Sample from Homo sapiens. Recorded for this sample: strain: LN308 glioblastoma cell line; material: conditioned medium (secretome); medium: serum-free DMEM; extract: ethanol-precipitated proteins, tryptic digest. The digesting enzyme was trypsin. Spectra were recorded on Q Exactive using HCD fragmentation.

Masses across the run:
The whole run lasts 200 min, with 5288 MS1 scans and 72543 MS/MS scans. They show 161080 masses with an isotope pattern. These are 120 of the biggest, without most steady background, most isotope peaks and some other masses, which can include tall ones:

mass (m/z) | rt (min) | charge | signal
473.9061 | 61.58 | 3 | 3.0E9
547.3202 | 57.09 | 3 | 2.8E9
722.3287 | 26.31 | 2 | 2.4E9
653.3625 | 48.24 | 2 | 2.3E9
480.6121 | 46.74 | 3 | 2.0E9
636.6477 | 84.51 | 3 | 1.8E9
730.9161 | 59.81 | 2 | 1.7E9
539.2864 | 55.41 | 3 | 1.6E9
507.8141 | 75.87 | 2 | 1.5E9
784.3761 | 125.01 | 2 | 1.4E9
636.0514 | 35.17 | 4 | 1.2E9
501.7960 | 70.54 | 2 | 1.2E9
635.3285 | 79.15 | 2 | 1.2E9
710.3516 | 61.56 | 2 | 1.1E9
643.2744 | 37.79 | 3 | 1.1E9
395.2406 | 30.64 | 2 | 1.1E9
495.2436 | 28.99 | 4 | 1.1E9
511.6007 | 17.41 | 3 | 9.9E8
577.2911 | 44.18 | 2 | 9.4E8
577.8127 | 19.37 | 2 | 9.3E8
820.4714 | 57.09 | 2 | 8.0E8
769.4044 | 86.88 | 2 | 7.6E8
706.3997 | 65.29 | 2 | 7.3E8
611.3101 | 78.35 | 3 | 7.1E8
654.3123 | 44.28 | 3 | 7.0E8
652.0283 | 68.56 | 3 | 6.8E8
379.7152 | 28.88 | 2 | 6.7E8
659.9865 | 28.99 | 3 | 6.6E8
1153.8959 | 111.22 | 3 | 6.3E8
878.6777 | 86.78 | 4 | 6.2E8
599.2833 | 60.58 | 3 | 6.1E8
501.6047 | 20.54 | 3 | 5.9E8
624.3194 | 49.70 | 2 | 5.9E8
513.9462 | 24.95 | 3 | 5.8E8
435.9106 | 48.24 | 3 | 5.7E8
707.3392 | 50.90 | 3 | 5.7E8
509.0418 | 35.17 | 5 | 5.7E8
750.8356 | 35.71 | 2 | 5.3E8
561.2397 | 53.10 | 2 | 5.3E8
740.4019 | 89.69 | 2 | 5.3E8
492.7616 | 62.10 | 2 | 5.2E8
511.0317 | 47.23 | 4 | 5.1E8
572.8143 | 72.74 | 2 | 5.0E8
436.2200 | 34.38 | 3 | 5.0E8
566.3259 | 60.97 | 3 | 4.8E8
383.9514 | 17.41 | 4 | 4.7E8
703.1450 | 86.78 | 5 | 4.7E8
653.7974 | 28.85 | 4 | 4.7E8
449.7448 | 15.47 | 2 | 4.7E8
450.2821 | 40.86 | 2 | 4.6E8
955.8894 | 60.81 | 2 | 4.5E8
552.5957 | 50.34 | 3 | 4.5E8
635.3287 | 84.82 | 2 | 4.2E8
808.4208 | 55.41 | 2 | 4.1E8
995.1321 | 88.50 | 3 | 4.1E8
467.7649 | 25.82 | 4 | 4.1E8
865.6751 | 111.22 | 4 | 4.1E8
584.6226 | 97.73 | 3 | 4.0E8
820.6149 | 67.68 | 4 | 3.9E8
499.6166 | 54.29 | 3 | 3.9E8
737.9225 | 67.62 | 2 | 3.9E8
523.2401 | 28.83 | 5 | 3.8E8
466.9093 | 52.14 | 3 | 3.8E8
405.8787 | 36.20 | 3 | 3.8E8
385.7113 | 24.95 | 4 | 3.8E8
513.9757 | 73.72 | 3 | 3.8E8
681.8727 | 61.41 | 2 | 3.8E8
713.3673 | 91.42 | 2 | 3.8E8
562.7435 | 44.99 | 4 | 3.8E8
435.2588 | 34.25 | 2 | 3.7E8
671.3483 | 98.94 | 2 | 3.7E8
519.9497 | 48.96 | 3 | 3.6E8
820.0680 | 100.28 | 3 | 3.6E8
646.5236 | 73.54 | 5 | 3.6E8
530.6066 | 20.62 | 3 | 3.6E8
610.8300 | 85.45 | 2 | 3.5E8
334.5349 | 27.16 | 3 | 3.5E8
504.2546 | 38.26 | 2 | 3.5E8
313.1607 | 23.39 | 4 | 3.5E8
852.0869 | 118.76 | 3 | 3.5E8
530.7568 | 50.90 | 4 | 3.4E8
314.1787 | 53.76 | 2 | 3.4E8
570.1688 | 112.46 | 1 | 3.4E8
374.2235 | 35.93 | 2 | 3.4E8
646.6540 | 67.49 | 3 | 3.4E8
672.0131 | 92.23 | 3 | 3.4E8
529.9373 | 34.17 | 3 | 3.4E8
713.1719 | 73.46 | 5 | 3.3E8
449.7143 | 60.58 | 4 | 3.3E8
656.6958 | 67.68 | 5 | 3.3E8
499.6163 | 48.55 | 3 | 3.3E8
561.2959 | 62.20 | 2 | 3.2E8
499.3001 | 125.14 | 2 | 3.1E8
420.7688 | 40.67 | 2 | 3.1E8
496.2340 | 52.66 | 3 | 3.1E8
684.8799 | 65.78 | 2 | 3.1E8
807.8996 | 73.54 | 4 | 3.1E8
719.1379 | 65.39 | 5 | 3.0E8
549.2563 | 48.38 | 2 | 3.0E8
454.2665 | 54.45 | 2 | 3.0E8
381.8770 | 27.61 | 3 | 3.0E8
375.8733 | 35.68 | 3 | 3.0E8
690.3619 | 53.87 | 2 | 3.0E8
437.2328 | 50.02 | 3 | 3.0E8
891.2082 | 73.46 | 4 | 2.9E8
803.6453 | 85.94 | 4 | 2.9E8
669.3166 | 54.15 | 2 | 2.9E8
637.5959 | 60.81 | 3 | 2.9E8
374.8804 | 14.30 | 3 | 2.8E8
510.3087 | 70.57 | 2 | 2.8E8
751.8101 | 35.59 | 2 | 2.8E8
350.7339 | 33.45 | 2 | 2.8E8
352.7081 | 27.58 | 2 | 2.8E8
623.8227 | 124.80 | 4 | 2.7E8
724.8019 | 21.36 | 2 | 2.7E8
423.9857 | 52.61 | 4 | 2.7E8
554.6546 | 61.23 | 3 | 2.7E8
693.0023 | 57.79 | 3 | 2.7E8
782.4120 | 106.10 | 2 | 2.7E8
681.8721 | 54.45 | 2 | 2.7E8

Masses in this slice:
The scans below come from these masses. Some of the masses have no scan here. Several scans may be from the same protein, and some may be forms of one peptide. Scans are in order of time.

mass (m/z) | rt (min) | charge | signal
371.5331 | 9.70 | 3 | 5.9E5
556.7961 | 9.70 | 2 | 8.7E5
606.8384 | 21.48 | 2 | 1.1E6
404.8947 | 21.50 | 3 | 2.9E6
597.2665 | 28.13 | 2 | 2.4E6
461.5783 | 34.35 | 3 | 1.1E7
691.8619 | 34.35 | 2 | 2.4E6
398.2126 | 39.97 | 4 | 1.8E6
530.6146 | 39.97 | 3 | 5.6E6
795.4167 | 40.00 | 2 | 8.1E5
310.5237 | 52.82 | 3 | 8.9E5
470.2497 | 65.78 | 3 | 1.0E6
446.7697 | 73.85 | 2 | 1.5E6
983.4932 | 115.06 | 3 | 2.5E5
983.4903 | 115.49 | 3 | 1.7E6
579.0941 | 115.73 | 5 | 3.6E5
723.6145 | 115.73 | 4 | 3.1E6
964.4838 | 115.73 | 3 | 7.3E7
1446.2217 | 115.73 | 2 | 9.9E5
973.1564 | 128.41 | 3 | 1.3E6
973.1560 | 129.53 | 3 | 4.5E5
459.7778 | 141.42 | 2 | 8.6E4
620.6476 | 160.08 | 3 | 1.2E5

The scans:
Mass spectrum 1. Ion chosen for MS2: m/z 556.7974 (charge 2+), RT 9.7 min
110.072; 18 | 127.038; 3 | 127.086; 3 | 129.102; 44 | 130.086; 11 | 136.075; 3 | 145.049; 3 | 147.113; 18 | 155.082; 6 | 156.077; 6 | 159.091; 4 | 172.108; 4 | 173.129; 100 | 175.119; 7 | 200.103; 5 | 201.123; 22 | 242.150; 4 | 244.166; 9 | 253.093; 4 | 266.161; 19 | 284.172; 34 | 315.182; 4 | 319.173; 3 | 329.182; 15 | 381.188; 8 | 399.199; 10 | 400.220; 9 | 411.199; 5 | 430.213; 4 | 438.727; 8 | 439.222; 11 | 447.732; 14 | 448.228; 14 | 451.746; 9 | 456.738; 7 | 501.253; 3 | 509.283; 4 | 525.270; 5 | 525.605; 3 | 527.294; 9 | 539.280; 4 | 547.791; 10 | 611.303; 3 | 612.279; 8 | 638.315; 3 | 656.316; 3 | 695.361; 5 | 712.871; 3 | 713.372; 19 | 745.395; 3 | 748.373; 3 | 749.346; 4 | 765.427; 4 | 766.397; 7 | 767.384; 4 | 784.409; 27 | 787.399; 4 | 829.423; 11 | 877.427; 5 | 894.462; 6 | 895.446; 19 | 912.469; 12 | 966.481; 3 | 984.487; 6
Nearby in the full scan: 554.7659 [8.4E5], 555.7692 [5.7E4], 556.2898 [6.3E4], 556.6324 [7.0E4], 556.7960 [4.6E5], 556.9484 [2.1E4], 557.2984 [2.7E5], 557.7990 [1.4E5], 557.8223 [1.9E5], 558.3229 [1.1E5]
Possible peptides:
* SLQAWKDHK - 0.99
Protein: Extracellular sulfatase Sulf-2 (SULF2, Q8IWU5)
Interpreted peaks:
110.07	imm. H
129.10	y1-H2O
130.09	y1-NH3
147.11	y1
159.09	imm. W
172.11	int QA-CO
173.13	a2
200.10	int QA
201.12	b2
242.15	int LQ
253.09	int DH
266.16	y2-H2O
284.17	y2
315.18	int WK
329.18	b3
381.19	y3-H2O
399.20	y3
400.22	b4
447.73	y7-H2O++
448.23	y7-NH3++
456.74	y7++
509.28	y4-H2O
527.29	y4
547.79	p-H2O++
695.36	y5-H2O
713.37	y5
766.40	y6-H2O
767.38	y6-NH3
784.41	y6
829.42	b7
894.46	y7-H2O
895.45	y7-NH3
912.47	y7
966.48	b8

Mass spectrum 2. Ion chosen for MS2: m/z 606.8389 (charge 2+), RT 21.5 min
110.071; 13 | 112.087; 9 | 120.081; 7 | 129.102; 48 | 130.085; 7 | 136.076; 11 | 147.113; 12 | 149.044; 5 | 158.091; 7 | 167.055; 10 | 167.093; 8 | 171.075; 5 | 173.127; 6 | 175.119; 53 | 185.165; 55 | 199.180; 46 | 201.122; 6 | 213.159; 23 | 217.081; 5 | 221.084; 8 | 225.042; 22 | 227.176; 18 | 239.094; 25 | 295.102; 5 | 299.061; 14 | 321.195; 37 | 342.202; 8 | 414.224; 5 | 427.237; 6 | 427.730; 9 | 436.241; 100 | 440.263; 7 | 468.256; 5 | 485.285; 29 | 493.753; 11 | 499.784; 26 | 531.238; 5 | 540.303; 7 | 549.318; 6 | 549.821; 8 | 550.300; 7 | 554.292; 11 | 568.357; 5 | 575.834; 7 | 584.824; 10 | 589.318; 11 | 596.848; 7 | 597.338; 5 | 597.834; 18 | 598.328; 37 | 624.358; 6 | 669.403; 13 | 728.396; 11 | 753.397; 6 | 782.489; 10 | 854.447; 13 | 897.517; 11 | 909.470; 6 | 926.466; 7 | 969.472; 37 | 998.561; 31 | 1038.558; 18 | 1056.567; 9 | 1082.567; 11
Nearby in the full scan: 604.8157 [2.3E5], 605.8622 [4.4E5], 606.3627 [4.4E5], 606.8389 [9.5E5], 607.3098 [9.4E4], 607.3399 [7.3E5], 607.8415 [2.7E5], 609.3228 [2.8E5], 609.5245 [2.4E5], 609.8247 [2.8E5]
Possible peptides:
* LLDTERPVNR - 0.99
Protein: Extracellular sulfatase Sulf-2 (SULF2, Q8IWU5)
Interpreted peaks:
112.09	imm. R-NH3
158.09	y1-NH3
175.12	y1
199.18	a2
217.08	int DT
227.18	b2
321.20	y5++
342.20	b3
427.24	y7-H2O++
427.73	y7-NH3++
436.24	y7++
468.26	y4-NH3
485.29	y4
493.75	y8++
550.30	y9++
597.83	p-H2O++
598.33	p-NH3++
624.36	y5-NH3
728.40	b6
753.40	y6-NH3
854.45	y7-NH3
969.47	y8-NH3
1038.56	b9
1082.57	y9-NH3

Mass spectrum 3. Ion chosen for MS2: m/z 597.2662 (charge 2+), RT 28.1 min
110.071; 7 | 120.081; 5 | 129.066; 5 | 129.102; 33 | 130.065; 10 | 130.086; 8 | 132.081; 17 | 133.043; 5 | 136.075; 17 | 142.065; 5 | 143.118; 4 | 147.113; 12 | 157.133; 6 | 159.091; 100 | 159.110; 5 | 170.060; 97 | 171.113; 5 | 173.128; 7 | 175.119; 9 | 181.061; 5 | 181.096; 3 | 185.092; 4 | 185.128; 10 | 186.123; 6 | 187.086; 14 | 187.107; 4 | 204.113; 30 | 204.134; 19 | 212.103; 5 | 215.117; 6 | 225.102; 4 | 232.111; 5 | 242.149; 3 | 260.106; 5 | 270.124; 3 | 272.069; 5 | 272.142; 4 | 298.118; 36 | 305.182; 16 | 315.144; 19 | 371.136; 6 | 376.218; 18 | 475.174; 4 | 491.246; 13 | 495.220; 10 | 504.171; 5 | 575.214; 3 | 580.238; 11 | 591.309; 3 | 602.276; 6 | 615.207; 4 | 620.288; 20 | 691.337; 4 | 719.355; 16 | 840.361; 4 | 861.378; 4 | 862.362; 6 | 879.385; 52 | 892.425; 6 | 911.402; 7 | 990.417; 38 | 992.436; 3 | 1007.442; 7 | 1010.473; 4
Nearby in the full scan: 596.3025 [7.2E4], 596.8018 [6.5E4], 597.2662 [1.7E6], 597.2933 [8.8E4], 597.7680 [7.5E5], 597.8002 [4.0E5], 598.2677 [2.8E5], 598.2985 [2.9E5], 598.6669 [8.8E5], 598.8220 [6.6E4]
Possible peptides:
* WQC(cam)VEDATGK - 0.99
Protein: Extracellular sulfatase Sulf-2 (SULF2, Q8IWU5)
Interpreted peaks:
129.10	y1-H2O
130.09	y1-NH3
133.04	imm. C(cam)
147.11	y1
159.09	imm. W
186.12	y2-H2O
187.11	y2-NH3
204.13	y2
232.11	int C(cam)V-CO
260.11	int C(cam)V
298.12	b2-NH3
305.18	y3
315.14	b2
376.22	y4
475.17	b3
491.25	y5
495.22	y9-H2O++
504.17	int C(cam)VED
602.28	y6-H2O
620.29	y6
719.36	y7
861.38	y8-H2O
862.36	y8-NH3
879.39	y8
1007.44	y9

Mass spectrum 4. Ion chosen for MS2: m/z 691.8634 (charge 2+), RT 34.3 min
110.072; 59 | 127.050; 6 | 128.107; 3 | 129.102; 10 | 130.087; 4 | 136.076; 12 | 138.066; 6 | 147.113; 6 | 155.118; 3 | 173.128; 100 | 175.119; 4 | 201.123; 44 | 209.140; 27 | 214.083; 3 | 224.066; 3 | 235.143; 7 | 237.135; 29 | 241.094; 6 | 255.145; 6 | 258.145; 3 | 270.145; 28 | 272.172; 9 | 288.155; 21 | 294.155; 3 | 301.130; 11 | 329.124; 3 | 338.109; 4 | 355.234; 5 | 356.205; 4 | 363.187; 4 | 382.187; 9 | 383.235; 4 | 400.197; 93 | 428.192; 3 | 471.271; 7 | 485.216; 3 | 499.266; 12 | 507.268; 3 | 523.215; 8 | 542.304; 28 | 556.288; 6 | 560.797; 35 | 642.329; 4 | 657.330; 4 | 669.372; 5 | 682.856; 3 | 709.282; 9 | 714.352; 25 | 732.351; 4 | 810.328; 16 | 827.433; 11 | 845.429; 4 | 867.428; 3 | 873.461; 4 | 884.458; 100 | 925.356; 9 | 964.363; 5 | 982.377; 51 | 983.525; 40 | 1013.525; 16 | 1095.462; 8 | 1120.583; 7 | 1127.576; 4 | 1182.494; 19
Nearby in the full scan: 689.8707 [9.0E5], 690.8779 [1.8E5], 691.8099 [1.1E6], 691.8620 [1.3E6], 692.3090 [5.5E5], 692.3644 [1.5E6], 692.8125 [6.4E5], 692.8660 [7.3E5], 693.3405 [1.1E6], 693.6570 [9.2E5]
Possible peptides:
* VYHVGLGDAAQPR - 0.99
Protein: Extracellular sulfatase Sulf-2 (SULF2, Q8IWU5)
Interpreted peaks:
110.07	imm. H
136.08	imm. Y
175.12	y1
209.14	int HV-CO
235.14	a2
237.14	int HV
255.15	y2-NH3
272.17	y2
294.16	int HVG
301.13	int YH
382.19	b3-H2O
400.20	b3
471.27	y4
499.27	b4
542.30	y5
556.29	b5
560.80	y11++
642.33	y12++
657.33	y6
669.37	b6
682.86	p-H2O++
714.35	y7
827.43	y8
867.43	y9-NH3
884.46	y9
983.53	y10
1120.58	y11

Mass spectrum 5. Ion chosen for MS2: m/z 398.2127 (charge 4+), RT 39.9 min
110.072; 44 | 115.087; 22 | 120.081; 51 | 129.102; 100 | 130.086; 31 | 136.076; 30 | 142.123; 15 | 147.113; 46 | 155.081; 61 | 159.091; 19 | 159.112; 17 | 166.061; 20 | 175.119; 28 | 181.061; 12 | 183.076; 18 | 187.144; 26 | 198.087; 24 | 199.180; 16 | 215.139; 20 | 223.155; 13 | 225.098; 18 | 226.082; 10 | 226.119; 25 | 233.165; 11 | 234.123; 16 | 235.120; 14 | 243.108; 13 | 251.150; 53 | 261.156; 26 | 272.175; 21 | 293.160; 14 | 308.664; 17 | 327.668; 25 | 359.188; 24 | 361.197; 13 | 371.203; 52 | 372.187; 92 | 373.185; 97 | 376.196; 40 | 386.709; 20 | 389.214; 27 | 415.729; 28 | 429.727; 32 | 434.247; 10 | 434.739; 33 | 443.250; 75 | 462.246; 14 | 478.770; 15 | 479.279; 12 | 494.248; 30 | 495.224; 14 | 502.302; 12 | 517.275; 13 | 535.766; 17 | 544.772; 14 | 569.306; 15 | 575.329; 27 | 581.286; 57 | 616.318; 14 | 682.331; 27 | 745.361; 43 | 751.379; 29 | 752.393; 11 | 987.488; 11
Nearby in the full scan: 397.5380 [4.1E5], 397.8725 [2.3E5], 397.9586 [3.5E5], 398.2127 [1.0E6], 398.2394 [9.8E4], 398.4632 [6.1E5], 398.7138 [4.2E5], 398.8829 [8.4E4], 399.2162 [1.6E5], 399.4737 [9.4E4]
Possible peptides:
* LHIDHEIETLQNK - 0.99
Protein: Extracellular sulfatase Sulf-2 (SULF2, Q8IWU5)
Interpreted peaks:
110.07	imm. H
129.10	y1-H2O
130.09	y1-NH3
147.11	y1
223.16	a2
251.15	b2
261.16	y2
308.66	b5++
371.20	y3-H2O
372.19	y3-NH3
373.19	b6++
389.21	y3
429.73	b7++
494.25	b8++
502.30	y4
535.77	b9-H2O++
544.77	b9++
616.32	b5
745.36	b6
987.49	b8

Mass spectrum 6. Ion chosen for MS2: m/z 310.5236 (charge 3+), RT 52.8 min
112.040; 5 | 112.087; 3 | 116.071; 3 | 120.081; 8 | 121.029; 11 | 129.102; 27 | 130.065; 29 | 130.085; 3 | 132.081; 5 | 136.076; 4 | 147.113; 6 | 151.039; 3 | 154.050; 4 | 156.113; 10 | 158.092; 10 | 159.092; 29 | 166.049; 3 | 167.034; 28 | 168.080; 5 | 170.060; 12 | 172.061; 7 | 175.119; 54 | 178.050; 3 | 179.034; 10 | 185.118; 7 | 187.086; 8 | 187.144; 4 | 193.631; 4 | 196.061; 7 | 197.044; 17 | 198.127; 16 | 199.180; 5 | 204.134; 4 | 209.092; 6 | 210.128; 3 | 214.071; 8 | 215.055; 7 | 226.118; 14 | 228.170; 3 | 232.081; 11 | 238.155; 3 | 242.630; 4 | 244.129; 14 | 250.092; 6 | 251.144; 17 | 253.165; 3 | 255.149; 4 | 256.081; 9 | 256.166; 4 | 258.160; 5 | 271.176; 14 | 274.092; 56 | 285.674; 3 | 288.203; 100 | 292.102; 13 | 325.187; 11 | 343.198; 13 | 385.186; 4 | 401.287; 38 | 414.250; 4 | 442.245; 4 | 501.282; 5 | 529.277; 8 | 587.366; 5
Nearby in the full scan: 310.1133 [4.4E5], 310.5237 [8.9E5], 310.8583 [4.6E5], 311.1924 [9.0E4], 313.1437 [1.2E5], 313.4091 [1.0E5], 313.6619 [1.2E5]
Possible peptides:
* DKVWLLR - 0.99
Protein: Extracellular sulfatase Sulf-2 (SULF2, Q8IWU5)
Interpreted peaks:
112.09	imm. R-NH3
158.09	y1-NH3
159.09	imm. W
175.12	y1
226.12	b2-H2O
228.17	int KV
244.13	b2
271.18	y2-NH3
285.67	y4-NH3++
288.20	y2
325.19	b3-H2O
343.20	b3
401.29	y3
414.25	int KVW
501.28	a4
529.28	b4
587.37	y4

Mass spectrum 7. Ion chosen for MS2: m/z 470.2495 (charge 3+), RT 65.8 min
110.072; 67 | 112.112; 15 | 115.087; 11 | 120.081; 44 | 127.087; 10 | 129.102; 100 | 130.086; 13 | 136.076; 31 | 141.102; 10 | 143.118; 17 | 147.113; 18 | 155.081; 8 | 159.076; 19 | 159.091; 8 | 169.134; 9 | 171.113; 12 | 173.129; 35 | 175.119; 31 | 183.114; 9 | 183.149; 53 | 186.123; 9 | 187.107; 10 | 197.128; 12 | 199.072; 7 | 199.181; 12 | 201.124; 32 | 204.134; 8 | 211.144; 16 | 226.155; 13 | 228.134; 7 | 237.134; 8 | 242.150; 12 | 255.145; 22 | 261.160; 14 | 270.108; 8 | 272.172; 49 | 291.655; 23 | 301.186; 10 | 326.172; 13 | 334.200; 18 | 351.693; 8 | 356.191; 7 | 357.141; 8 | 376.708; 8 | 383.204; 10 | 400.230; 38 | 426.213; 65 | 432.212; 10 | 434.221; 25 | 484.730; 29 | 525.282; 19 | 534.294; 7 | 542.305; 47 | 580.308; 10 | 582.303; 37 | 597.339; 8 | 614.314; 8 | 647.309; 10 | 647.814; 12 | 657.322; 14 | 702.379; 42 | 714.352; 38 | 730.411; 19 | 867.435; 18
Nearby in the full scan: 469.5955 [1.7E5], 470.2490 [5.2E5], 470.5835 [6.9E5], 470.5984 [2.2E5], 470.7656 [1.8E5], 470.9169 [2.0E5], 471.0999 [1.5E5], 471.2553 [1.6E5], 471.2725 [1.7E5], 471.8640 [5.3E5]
Against scan 4, this peptide measures about 26.01 Da heavier. The peaks in common include that scan's y1, y2, y5 and y7. Shifted by that mass: scan 4's b3 to 426.21, b4 to 525.28, b5 to 582.30.
Possible peptides:
* (+26)-VYHVGLGDAAQPR - 0.85
* none of these - 0.15
Protein: Extracellular sulfatase Sulf-2 (SULF2, Q8IWU5)
Interpreted peaks:
110.07	imm. H
136.08	imm. Y
143.12	int GL-CO
171.11	int GL
175.12	y1
228.13	int GLG
237.13	int HV
255.15	y2-NH3
261.16	a2
272.17	y2
291.66	b5++
376.71	b7++
383.20	y3-NH3
400.23	y3
426.21	b3
434.22	b8++
525.28	b4
542.31	y5
582.30	b5
714.35	y7
867.44	b8

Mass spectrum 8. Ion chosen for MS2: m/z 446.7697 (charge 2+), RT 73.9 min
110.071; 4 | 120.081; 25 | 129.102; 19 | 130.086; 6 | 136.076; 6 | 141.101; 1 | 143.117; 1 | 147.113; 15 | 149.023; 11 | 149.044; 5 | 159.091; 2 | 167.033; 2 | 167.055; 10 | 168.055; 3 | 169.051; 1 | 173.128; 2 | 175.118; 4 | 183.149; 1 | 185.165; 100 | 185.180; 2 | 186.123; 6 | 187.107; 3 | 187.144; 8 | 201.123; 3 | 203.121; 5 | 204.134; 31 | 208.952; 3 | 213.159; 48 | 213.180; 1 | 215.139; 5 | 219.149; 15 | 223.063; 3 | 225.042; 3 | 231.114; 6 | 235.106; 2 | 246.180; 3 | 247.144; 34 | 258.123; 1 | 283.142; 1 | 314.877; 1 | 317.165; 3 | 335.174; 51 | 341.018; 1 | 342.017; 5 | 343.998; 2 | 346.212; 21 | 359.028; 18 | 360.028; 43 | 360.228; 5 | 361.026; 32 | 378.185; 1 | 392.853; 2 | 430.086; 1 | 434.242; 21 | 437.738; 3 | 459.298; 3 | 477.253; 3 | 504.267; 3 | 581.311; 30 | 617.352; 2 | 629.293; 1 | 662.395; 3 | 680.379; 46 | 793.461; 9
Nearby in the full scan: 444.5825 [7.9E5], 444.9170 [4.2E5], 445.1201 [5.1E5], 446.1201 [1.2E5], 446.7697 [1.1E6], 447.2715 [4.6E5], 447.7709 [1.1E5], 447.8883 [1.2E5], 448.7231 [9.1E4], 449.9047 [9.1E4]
Possible peptides:
* VLVFVMGK - 0.99
Protein: Profilin-2 (PFN2, P35080)
Interpreted peaks:
120.08	imm. F
129.10	y1-H2O
130.09	y1-NH3
147.11	y1
185.17	a2
186.12	y2-H2O
187.11	y2-NH3
203.12	int VM-CO
204.13	y2
213.16	b2
219.15	int VF-CO
231.11	int VM
247.14	int VF
317.17	y3-H2O
335.17	y3
346.21	int VFV
360.23	int LVF
378.19	int FVM
434.24	y4
459.30	b4
477.25	int VFVM
581.31	y5
680.38	y6
793.46	y7

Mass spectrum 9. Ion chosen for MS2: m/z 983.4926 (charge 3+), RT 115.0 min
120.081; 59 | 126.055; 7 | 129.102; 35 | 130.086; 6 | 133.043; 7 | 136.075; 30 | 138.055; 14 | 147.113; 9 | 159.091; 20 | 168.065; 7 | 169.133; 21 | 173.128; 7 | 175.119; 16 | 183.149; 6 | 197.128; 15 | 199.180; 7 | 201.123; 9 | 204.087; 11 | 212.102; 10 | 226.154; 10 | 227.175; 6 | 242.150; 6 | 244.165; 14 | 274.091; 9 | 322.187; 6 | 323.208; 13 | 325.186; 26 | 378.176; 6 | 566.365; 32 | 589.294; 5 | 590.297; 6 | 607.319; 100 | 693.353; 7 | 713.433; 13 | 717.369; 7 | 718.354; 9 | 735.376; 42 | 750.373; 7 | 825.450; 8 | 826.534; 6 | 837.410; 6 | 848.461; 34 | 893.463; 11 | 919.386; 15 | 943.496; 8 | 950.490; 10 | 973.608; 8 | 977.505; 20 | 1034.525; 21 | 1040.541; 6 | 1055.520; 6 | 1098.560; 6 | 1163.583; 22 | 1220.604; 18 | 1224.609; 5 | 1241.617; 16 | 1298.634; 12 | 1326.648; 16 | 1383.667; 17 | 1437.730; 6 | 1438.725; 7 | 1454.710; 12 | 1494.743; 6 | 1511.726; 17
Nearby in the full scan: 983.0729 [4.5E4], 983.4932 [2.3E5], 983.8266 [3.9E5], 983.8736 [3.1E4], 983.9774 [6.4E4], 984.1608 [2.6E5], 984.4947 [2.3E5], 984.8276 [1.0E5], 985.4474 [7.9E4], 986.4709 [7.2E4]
Possible peptides:
* KASYSGVSLFSNPVQYWE(cam)IQPSTFR - 0.60
* (cam)-KASYSGVSLFSNPVQYWEIQPSTFR - 0.05
* none of these - 0.35
Protein: Decorin (DCN, P07585), if the peptide is right
Interpreted peaks for the first candidate:
120.08	imm. F
136.08	imm. Y
159.09	imm. W
169.13	int PV-CO
173.13	int SL-CO
175.12	y1
197.13	int PV
201.12	int SL
212.10	int NP
242.15	int IQ
322.19	y2
325.19	int PVQ
590.30	y5-NH3
607.32	y5
693.35	b7
717.37	y6-H2O
718.35	y6-NH3
735.38	y6
848.46	y7
893.46	b9
1034.53	y8
1040.54	b10
1220.60	y9
1241.62	b12
1383.67	y10
1437.73	b14
1438.73	b14 isotope
1511.73	y11

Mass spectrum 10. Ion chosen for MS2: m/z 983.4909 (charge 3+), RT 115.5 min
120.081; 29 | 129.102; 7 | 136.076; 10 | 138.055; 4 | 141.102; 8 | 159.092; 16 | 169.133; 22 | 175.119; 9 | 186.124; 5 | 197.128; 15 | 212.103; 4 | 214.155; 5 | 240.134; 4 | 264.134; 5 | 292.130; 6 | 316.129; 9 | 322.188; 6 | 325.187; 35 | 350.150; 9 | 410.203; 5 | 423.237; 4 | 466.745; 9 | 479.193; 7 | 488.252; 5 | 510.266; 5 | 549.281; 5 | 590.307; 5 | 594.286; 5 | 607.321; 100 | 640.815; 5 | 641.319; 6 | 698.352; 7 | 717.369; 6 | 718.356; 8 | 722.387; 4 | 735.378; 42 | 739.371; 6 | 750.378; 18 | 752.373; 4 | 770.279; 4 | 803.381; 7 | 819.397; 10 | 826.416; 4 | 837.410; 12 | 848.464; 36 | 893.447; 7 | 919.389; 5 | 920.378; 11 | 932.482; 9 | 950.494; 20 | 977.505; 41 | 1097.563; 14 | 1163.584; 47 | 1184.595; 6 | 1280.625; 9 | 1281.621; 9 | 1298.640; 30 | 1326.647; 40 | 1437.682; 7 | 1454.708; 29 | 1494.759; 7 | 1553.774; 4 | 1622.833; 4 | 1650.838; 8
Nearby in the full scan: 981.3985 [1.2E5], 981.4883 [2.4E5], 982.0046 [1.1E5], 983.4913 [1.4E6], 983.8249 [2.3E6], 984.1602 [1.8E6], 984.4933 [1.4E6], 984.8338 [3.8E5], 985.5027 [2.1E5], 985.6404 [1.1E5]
Possible peptides:
* (cam)-KASYSGVSLFSNPVQYWEIQPSTFR - 0.50
* K(cam)ASYSGVSLFSNPVQYWEIQPSTFR - 0.30
* none of these - 0.20
Protein: Decorin (DCN, P07585)
Interpreted peaks for the first candidate:
120.08	b2-H2O++
136.08	imm. Y
159.09	imm. W
169.13	int PV-CO
175.12	y1
186.12	b1
197.13	int PV
212.10	int NP
240.13	b2-NH3
264.13	int QY-CO
292.13	int QY
316.13	int WE
322.19	y2
325.19	int PVQ
350.15	int YW
410.20	b8-H2O++
423.24	y3
466.75	b9-H2O++
479.19	int YWE
488.25	int PVQY
510.27	y4
549.28	b10++
594.29	b5
607.32	y5
640.82	b12-H2O++
641.32	b12-H2O++ isotope
698.35	b13++
717.37	y6-H2O
718.36	y6-NH3
722.39	a7
735.38	y6
739.37	b14-NH3++
750.38	b7
819.40	b8-H2O
837.41	b8
848.46	y7
893.45	b16++
932.48	b9-H2O
950.49	b9
977.51	y8
1097.56	b10
1163.58	y9
1184.60	b11
1280.63	b12-H2O
1281.62	b12-NH3
1298.64	b12
1326.65	y10
1437.68	y11-NH3
1454.71	y11
1494.76	b14
1553.77	y12
1650.84	y13

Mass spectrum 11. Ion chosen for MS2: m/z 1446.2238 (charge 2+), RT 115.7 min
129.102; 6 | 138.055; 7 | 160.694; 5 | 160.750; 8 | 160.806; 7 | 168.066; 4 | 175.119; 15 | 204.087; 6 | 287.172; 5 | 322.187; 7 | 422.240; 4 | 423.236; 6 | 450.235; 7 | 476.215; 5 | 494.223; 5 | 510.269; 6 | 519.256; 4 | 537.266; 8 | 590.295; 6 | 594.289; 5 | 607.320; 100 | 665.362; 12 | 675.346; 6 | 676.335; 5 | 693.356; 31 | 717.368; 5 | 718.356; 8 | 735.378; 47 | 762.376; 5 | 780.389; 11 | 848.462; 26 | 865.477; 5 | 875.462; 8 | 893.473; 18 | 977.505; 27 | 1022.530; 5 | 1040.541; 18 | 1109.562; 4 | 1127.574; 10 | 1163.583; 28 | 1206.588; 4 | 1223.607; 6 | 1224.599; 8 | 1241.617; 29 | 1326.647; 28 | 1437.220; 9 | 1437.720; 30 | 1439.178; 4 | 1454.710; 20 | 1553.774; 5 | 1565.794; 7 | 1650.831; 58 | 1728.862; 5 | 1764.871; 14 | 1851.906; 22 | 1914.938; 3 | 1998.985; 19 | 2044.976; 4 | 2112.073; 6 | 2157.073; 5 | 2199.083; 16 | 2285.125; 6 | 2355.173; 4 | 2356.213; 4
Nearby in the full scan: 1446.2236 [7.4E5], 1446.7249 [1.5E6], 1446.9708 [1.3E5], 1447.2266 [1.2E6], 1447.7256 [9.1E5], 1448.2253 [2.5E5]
Possible peptides:
* KASYSGVSLFSNPVQYWEIQPSTFR - 0.99
Protein: Decorin (DCN, P07585)
Interpreted peaks:
175.12	y1
287.17	b3
322.19	y2
422.24	a4
423.24	y3
450.24	b4
510.27	y4
519.26	b5-H2O
537.27	b5
590.30	y5-NH3
594.29	b6
607.32	y5
665.36	a7
675.35	b7-H2O
676.34	b7-NH3
693.36	b7
717.37	y6-H2O
718.36	y6-NH3
735.38	y6
762.38	b8-H2O
780.39	b8
848.46	y7
865.48	a9
875.46	b9-H2O
893.47	b9
977.51	y8
1022.53	b10-H2O
1040.54	b10
1109.56	b11-H2O
1127.57	b11
1163.58	y9
1223.61	b12-H2O
1224.60	b12-NH3
1241.62	b12
1326.65	y10
1437.22	p-H2O++
1437.72	p-H2O++ isotope
1454.71	y11
1553.77	y12
1565.79	b15
1650.83	y13
1728.86	b16
1764.87	y14
1851.91	y15
1914.94	b17
1998.99	y16
2112.07	y17
2157.07	b19
2199.08	y18
2285.13	b20
2355.17	y20

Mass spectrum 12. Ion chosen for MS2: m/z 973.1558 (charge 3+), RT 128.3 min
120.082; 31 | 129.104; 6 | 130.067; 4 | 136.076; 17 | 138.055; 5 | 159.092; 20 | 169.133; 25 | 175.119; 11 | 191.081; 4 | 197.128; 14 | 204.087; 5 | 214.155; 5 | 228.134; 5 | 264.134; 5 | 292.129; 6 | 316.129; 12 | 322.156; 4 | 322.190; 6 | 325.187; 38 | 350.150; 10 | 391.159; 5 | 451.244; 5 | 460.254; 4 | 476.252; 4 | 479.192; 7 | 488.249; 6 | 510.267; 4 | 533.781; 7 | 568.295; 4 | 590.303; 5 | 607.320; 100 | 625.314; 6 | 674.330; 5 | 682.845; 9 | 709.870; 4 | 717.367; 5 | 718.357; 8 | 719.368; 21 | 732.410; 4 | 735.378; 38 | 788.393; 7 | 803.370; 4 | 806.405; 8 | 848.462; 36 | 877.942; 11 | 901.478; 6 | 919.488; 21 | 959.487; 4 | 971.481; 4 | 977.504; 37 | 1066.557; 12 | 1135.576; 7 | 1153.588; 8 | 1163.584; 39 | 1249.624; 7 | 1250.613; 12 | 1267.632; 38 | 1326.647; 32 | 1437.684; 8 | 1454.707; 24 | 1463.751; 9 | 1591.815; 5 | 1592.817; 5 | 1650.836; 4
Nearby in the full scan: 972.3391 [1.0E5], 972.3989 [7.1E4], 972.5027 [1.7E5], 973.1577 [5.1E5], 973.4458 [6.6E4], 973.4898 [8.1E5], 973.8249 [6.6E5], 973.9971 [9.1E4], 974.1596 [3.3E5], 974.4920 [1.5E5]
Possible peptides: no peptide assigned

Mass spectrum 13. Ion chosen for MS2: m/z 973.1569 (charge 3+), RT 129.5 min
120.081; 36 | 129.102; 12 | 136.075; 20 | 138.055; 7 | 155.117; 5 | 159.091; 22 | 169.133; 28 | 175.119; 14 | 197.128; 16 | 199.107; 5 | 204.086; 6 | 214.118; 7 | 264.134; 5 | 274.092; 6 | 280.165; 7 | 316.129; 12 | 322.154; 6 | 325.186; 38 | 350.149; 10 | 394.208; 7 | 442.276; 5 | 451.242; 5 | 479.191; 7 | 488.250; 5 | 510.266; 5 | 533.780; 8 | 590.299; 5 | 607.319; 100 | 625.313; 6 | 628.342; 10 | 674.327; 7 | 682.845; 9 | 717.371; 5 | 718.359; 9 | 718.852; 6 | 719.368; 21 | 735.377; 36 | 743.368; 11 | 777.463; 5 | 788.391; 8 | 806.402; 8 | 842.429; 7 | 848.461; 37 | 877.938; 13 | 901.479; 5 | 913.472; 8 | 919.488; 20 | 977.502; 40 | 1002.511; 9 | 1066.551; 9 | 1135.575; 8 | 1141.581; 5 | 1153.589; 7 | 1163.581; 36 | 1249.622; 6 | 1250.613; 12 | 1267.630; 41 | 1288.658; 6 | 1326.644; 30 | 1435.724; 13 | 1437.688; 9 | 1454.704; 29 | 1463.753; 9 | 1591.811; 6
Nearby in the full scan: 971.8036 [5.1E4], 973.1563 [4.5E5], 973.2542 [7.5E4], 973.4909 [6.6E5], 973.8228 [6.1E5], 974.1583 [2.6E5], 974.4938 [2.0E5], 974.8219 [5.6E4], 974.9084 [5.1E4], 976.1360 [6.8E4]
Possible peptides:
* (+26)-KASYSGVSLFSNPVQYWEIQPSTFR - 0.30
* none of these - 0.70
Protein: Decorin (DCN, P07585), if the peptide is right
Interpreted peaks:
120.08	imm. F
136.08	imm. Y
155.12	b1
159.09	imm. W
169.13	int PV-CO
175.12	y1
197.13	int PV
316.13	int WE
322.15	int YW-CO
325.19	int PVQ
350.15	int YW
451.24	b9-H2O++
479.19	int YWE
488.25	int PVQY
510.27	y4
533.78	b10++
607.32	y5
625.31	b12-H2O++
674.33	b13-NH3++
682.85	b13++
717.37	y6-H2O
718.85	y11-H2O++
719.37	b7
735.38	y6
788.39	b8-H2O
806.40	b8
848.46	y7
877.94	b16++
901.48	b9-H2O
919.49	b9
977.50	y8
1066.55	b10
1135.58	b11-H2O
1153.59	b11
1163.58	y9
1249.62	b12-H2O
1250.61	b12-NH3
1267.63	b12
1326.64	y10
1437.69	y11-NH3
1454.70	y11
1463.75	b14
1591.81	b15

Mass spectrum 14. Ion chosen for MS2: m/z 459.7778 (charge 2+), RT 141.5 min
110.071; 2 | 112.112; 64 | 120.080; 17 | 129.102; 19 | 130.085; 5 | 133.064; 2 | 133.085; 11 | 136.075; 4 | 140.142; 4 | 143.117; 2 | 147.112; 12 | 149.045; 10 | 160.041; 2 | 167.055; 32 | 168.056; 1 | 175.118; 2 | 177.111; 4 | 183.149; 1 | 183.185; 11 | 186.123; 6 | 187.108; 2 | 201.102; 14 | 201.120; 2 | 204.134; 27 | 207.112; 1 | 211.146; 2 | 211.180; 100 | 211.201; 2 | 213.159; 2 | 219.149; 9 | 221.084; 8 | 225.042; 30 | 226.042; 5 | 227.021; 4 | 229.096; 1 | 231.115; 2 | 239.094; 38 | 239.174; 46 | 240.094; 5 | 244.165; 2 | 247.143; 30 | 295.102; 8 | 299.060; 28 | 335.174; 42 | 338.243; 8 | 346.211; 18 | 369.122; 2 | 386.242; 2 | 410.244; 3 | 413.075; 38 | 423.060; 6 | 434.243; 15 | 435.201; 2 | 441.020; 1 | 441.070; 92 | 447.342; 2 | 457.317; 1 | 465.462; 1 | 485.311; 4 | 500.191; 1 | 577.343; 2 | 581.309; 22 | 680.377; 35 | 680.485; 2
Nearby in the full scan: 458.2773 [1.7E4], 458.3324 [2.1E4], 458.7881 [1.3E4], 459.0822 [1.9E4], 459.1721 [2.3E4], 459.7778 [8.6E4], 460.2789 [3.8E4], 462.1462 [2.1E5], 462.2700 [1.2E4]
Relative to scan 8, this peptide measures about 26.02 Da heavier. Shared peaks include scan 8's y1, y2, y3, y4, y5 and y6. Moved by the same mass: scan 8's b2 to 239.17, b4 to 485.31.
Possible peptides:
* (+26)-VLVFVMGK - 0.85
* none of these - 0.15
Protein: Profilin-2 (PFN2, P35080)
Interpreted peaks:
120.08	imm. F
129.10	y1-H2O
130.09	y1-NH3
147.11	y1
186.12	y2-H2O
187.11	y2-NH3
204.13	y2
211.18	a2
239.17	b2
335.17	y3
338.24	b3
346.21	int VFV
434.24	y4
435.20	int FVMG
457.32	a4
485.31	b4
581.31	y5
680.38	y6

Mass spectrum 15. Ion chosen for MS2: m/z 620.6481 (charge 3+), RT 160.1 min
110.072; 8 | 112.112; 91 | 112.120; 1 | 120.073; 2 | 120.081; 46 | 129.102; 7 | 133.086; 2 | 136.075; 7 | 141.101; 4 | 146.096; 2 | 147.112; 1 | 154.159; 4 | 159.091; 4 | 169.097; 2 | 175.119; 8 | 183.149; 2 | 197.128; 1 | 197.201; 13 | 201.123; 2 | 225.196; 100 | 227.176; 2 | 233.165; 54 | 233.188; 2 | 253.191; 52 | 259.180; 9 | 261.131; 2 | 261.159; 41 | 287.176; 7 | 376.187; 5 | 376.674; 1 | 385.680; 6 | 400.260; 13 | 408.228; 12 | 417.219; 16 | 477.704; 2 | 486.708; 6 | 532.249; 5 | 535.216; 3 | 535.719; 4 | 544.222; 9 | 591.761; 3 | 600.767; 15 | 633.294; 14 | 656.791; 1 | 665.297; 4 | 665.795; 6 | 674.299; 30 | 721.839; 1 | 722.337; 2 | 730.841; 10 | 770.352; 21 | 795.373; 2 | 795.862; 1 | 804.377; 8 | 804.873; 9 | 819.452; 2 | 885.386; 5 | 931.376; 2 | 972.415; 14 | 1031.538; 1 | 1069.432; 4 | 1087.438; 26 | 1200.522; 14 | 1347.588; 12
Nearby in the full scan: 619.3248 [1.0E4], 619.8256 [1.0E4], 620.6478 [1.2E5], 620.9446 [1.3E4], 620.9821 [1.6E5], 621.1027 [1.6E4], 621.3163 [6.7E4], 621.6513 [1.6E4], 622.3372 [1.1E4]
Possible peptides:
* (+26)-ILFIFIDSDHTDNQR - 0.80
* none of these - 0.20
Protein: Protein disulfide-isomerase (P4HB, P07237), if the peptide is right
Interpreted peaks:
110.07	imm. H
112.11	a1
120.08	imm. F
175.12	y1
225.20	a2
233.17	int LF-CO
253.19	b2
261.16	int LF
376.19	int FID
376.67	y6-H2O++
385.68	y6++
400.26	b3
408.23	int FIF
417.22	y3
477.70	y8-H2O++
486.71	y8++
532.25	y4
535.22	y9-H2O++
535.72	y9-H2O++ isotope
544.22	y9++
591.76	y10-H2O++
600.77	y10++
633.29	y5
665.30	y11-H2O++
665.80	y11-H2O++ isotope
674.30	y11++
721.84	y12-H2O++
722.34	y12-H2O++ isotope
730.84	y12++
770.35	y6
795.37	y13-H2O++
795.86	y13-NH3++
804.38	y13++
804.87	y13++ isotope
885.39	y7
972.42	y8
1069.43	y9-H2O
1087.44	y9
1200.52	y10
1347.59	y11

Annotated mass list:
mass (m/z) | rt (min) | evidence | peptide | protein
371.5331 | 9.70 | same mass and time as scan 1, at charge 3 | SLQAWKDHK | SULF2
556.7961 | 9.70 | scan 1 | SLQAWKDHK | SULF2
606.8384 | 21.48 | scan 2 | LLDTERPVNR | SULF2
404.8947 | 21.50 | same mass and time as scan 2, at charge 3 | LLDTERPVNR | SULF2
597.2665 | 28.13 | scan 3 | WQC(cam)VEDATGK | SULF2
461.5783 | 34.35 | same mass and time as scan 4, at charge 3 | VYHVGLGDAAQPR | SULF2
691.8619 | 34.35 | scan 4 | VYHVGLGDAAQPR | SULF2
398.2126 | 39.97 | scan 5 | LHIDHEIETLQNK | SULF2
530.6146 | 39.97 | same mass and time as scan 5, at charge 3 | LHIDHEIETLQNK | SULF2
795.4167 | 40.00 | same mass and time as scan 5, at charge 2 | LHIDHEIETLQNK | SULF2
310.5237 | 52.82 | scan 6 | DKVWLLR | SULF2
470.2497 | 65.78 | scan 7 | (+26)-VYHVGLGDAAQPR | SULF2
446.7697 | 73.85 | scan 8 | VLVFVMGK | PFN2
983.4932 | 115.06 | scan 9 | KASYSGVSLFSNPVQYWE(cam)IQPSTFR (uncertain) | DCN, if the peptide is right
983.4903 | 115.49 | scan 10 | (cam)-KASYSGVSLFSNPVQYWEIQPSTFR (site uncertain) | DCN
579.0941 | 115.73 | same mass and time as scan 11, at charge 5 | KASYSGVSLFSNPVQYWEIQPSTFR | DCN
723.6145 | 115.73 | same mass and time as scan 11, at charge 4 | KASYSGVSLFSNPVQYWEIQPSTFR | DCN
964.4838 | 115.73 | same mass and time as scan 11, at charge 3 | KASYSGVSLFSNPVQYWEIQPSTFR | DCN
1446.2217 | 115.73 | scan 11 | KASYSGVSLFSNPVQYWEIQPSTFR | DCN
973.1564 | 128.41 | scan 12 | unlabelled | -
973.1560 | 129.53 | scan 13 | (+26)-KASYSGVSLFSNPVQYWEIQPSTFR (only a guess) | DCN, if the peptide is right
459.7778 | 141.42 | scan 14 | (+26)-VLVFVMGK | PFN2
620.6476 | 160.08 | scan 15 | (+26)-ILFIFIDSDHTDNQR (uncertain) | P4HB, if the peptide is right

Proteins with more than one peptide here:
- Scans 1, 2, 3, 4, 5, 6 and 7: 6 peptides of Extracellular sulfatase Sulf-2 (SULF2, Q8IWU5). These scans cover residues 389-398, 462-471, 548-560, 620-641 and 693-699 of its 870 residues.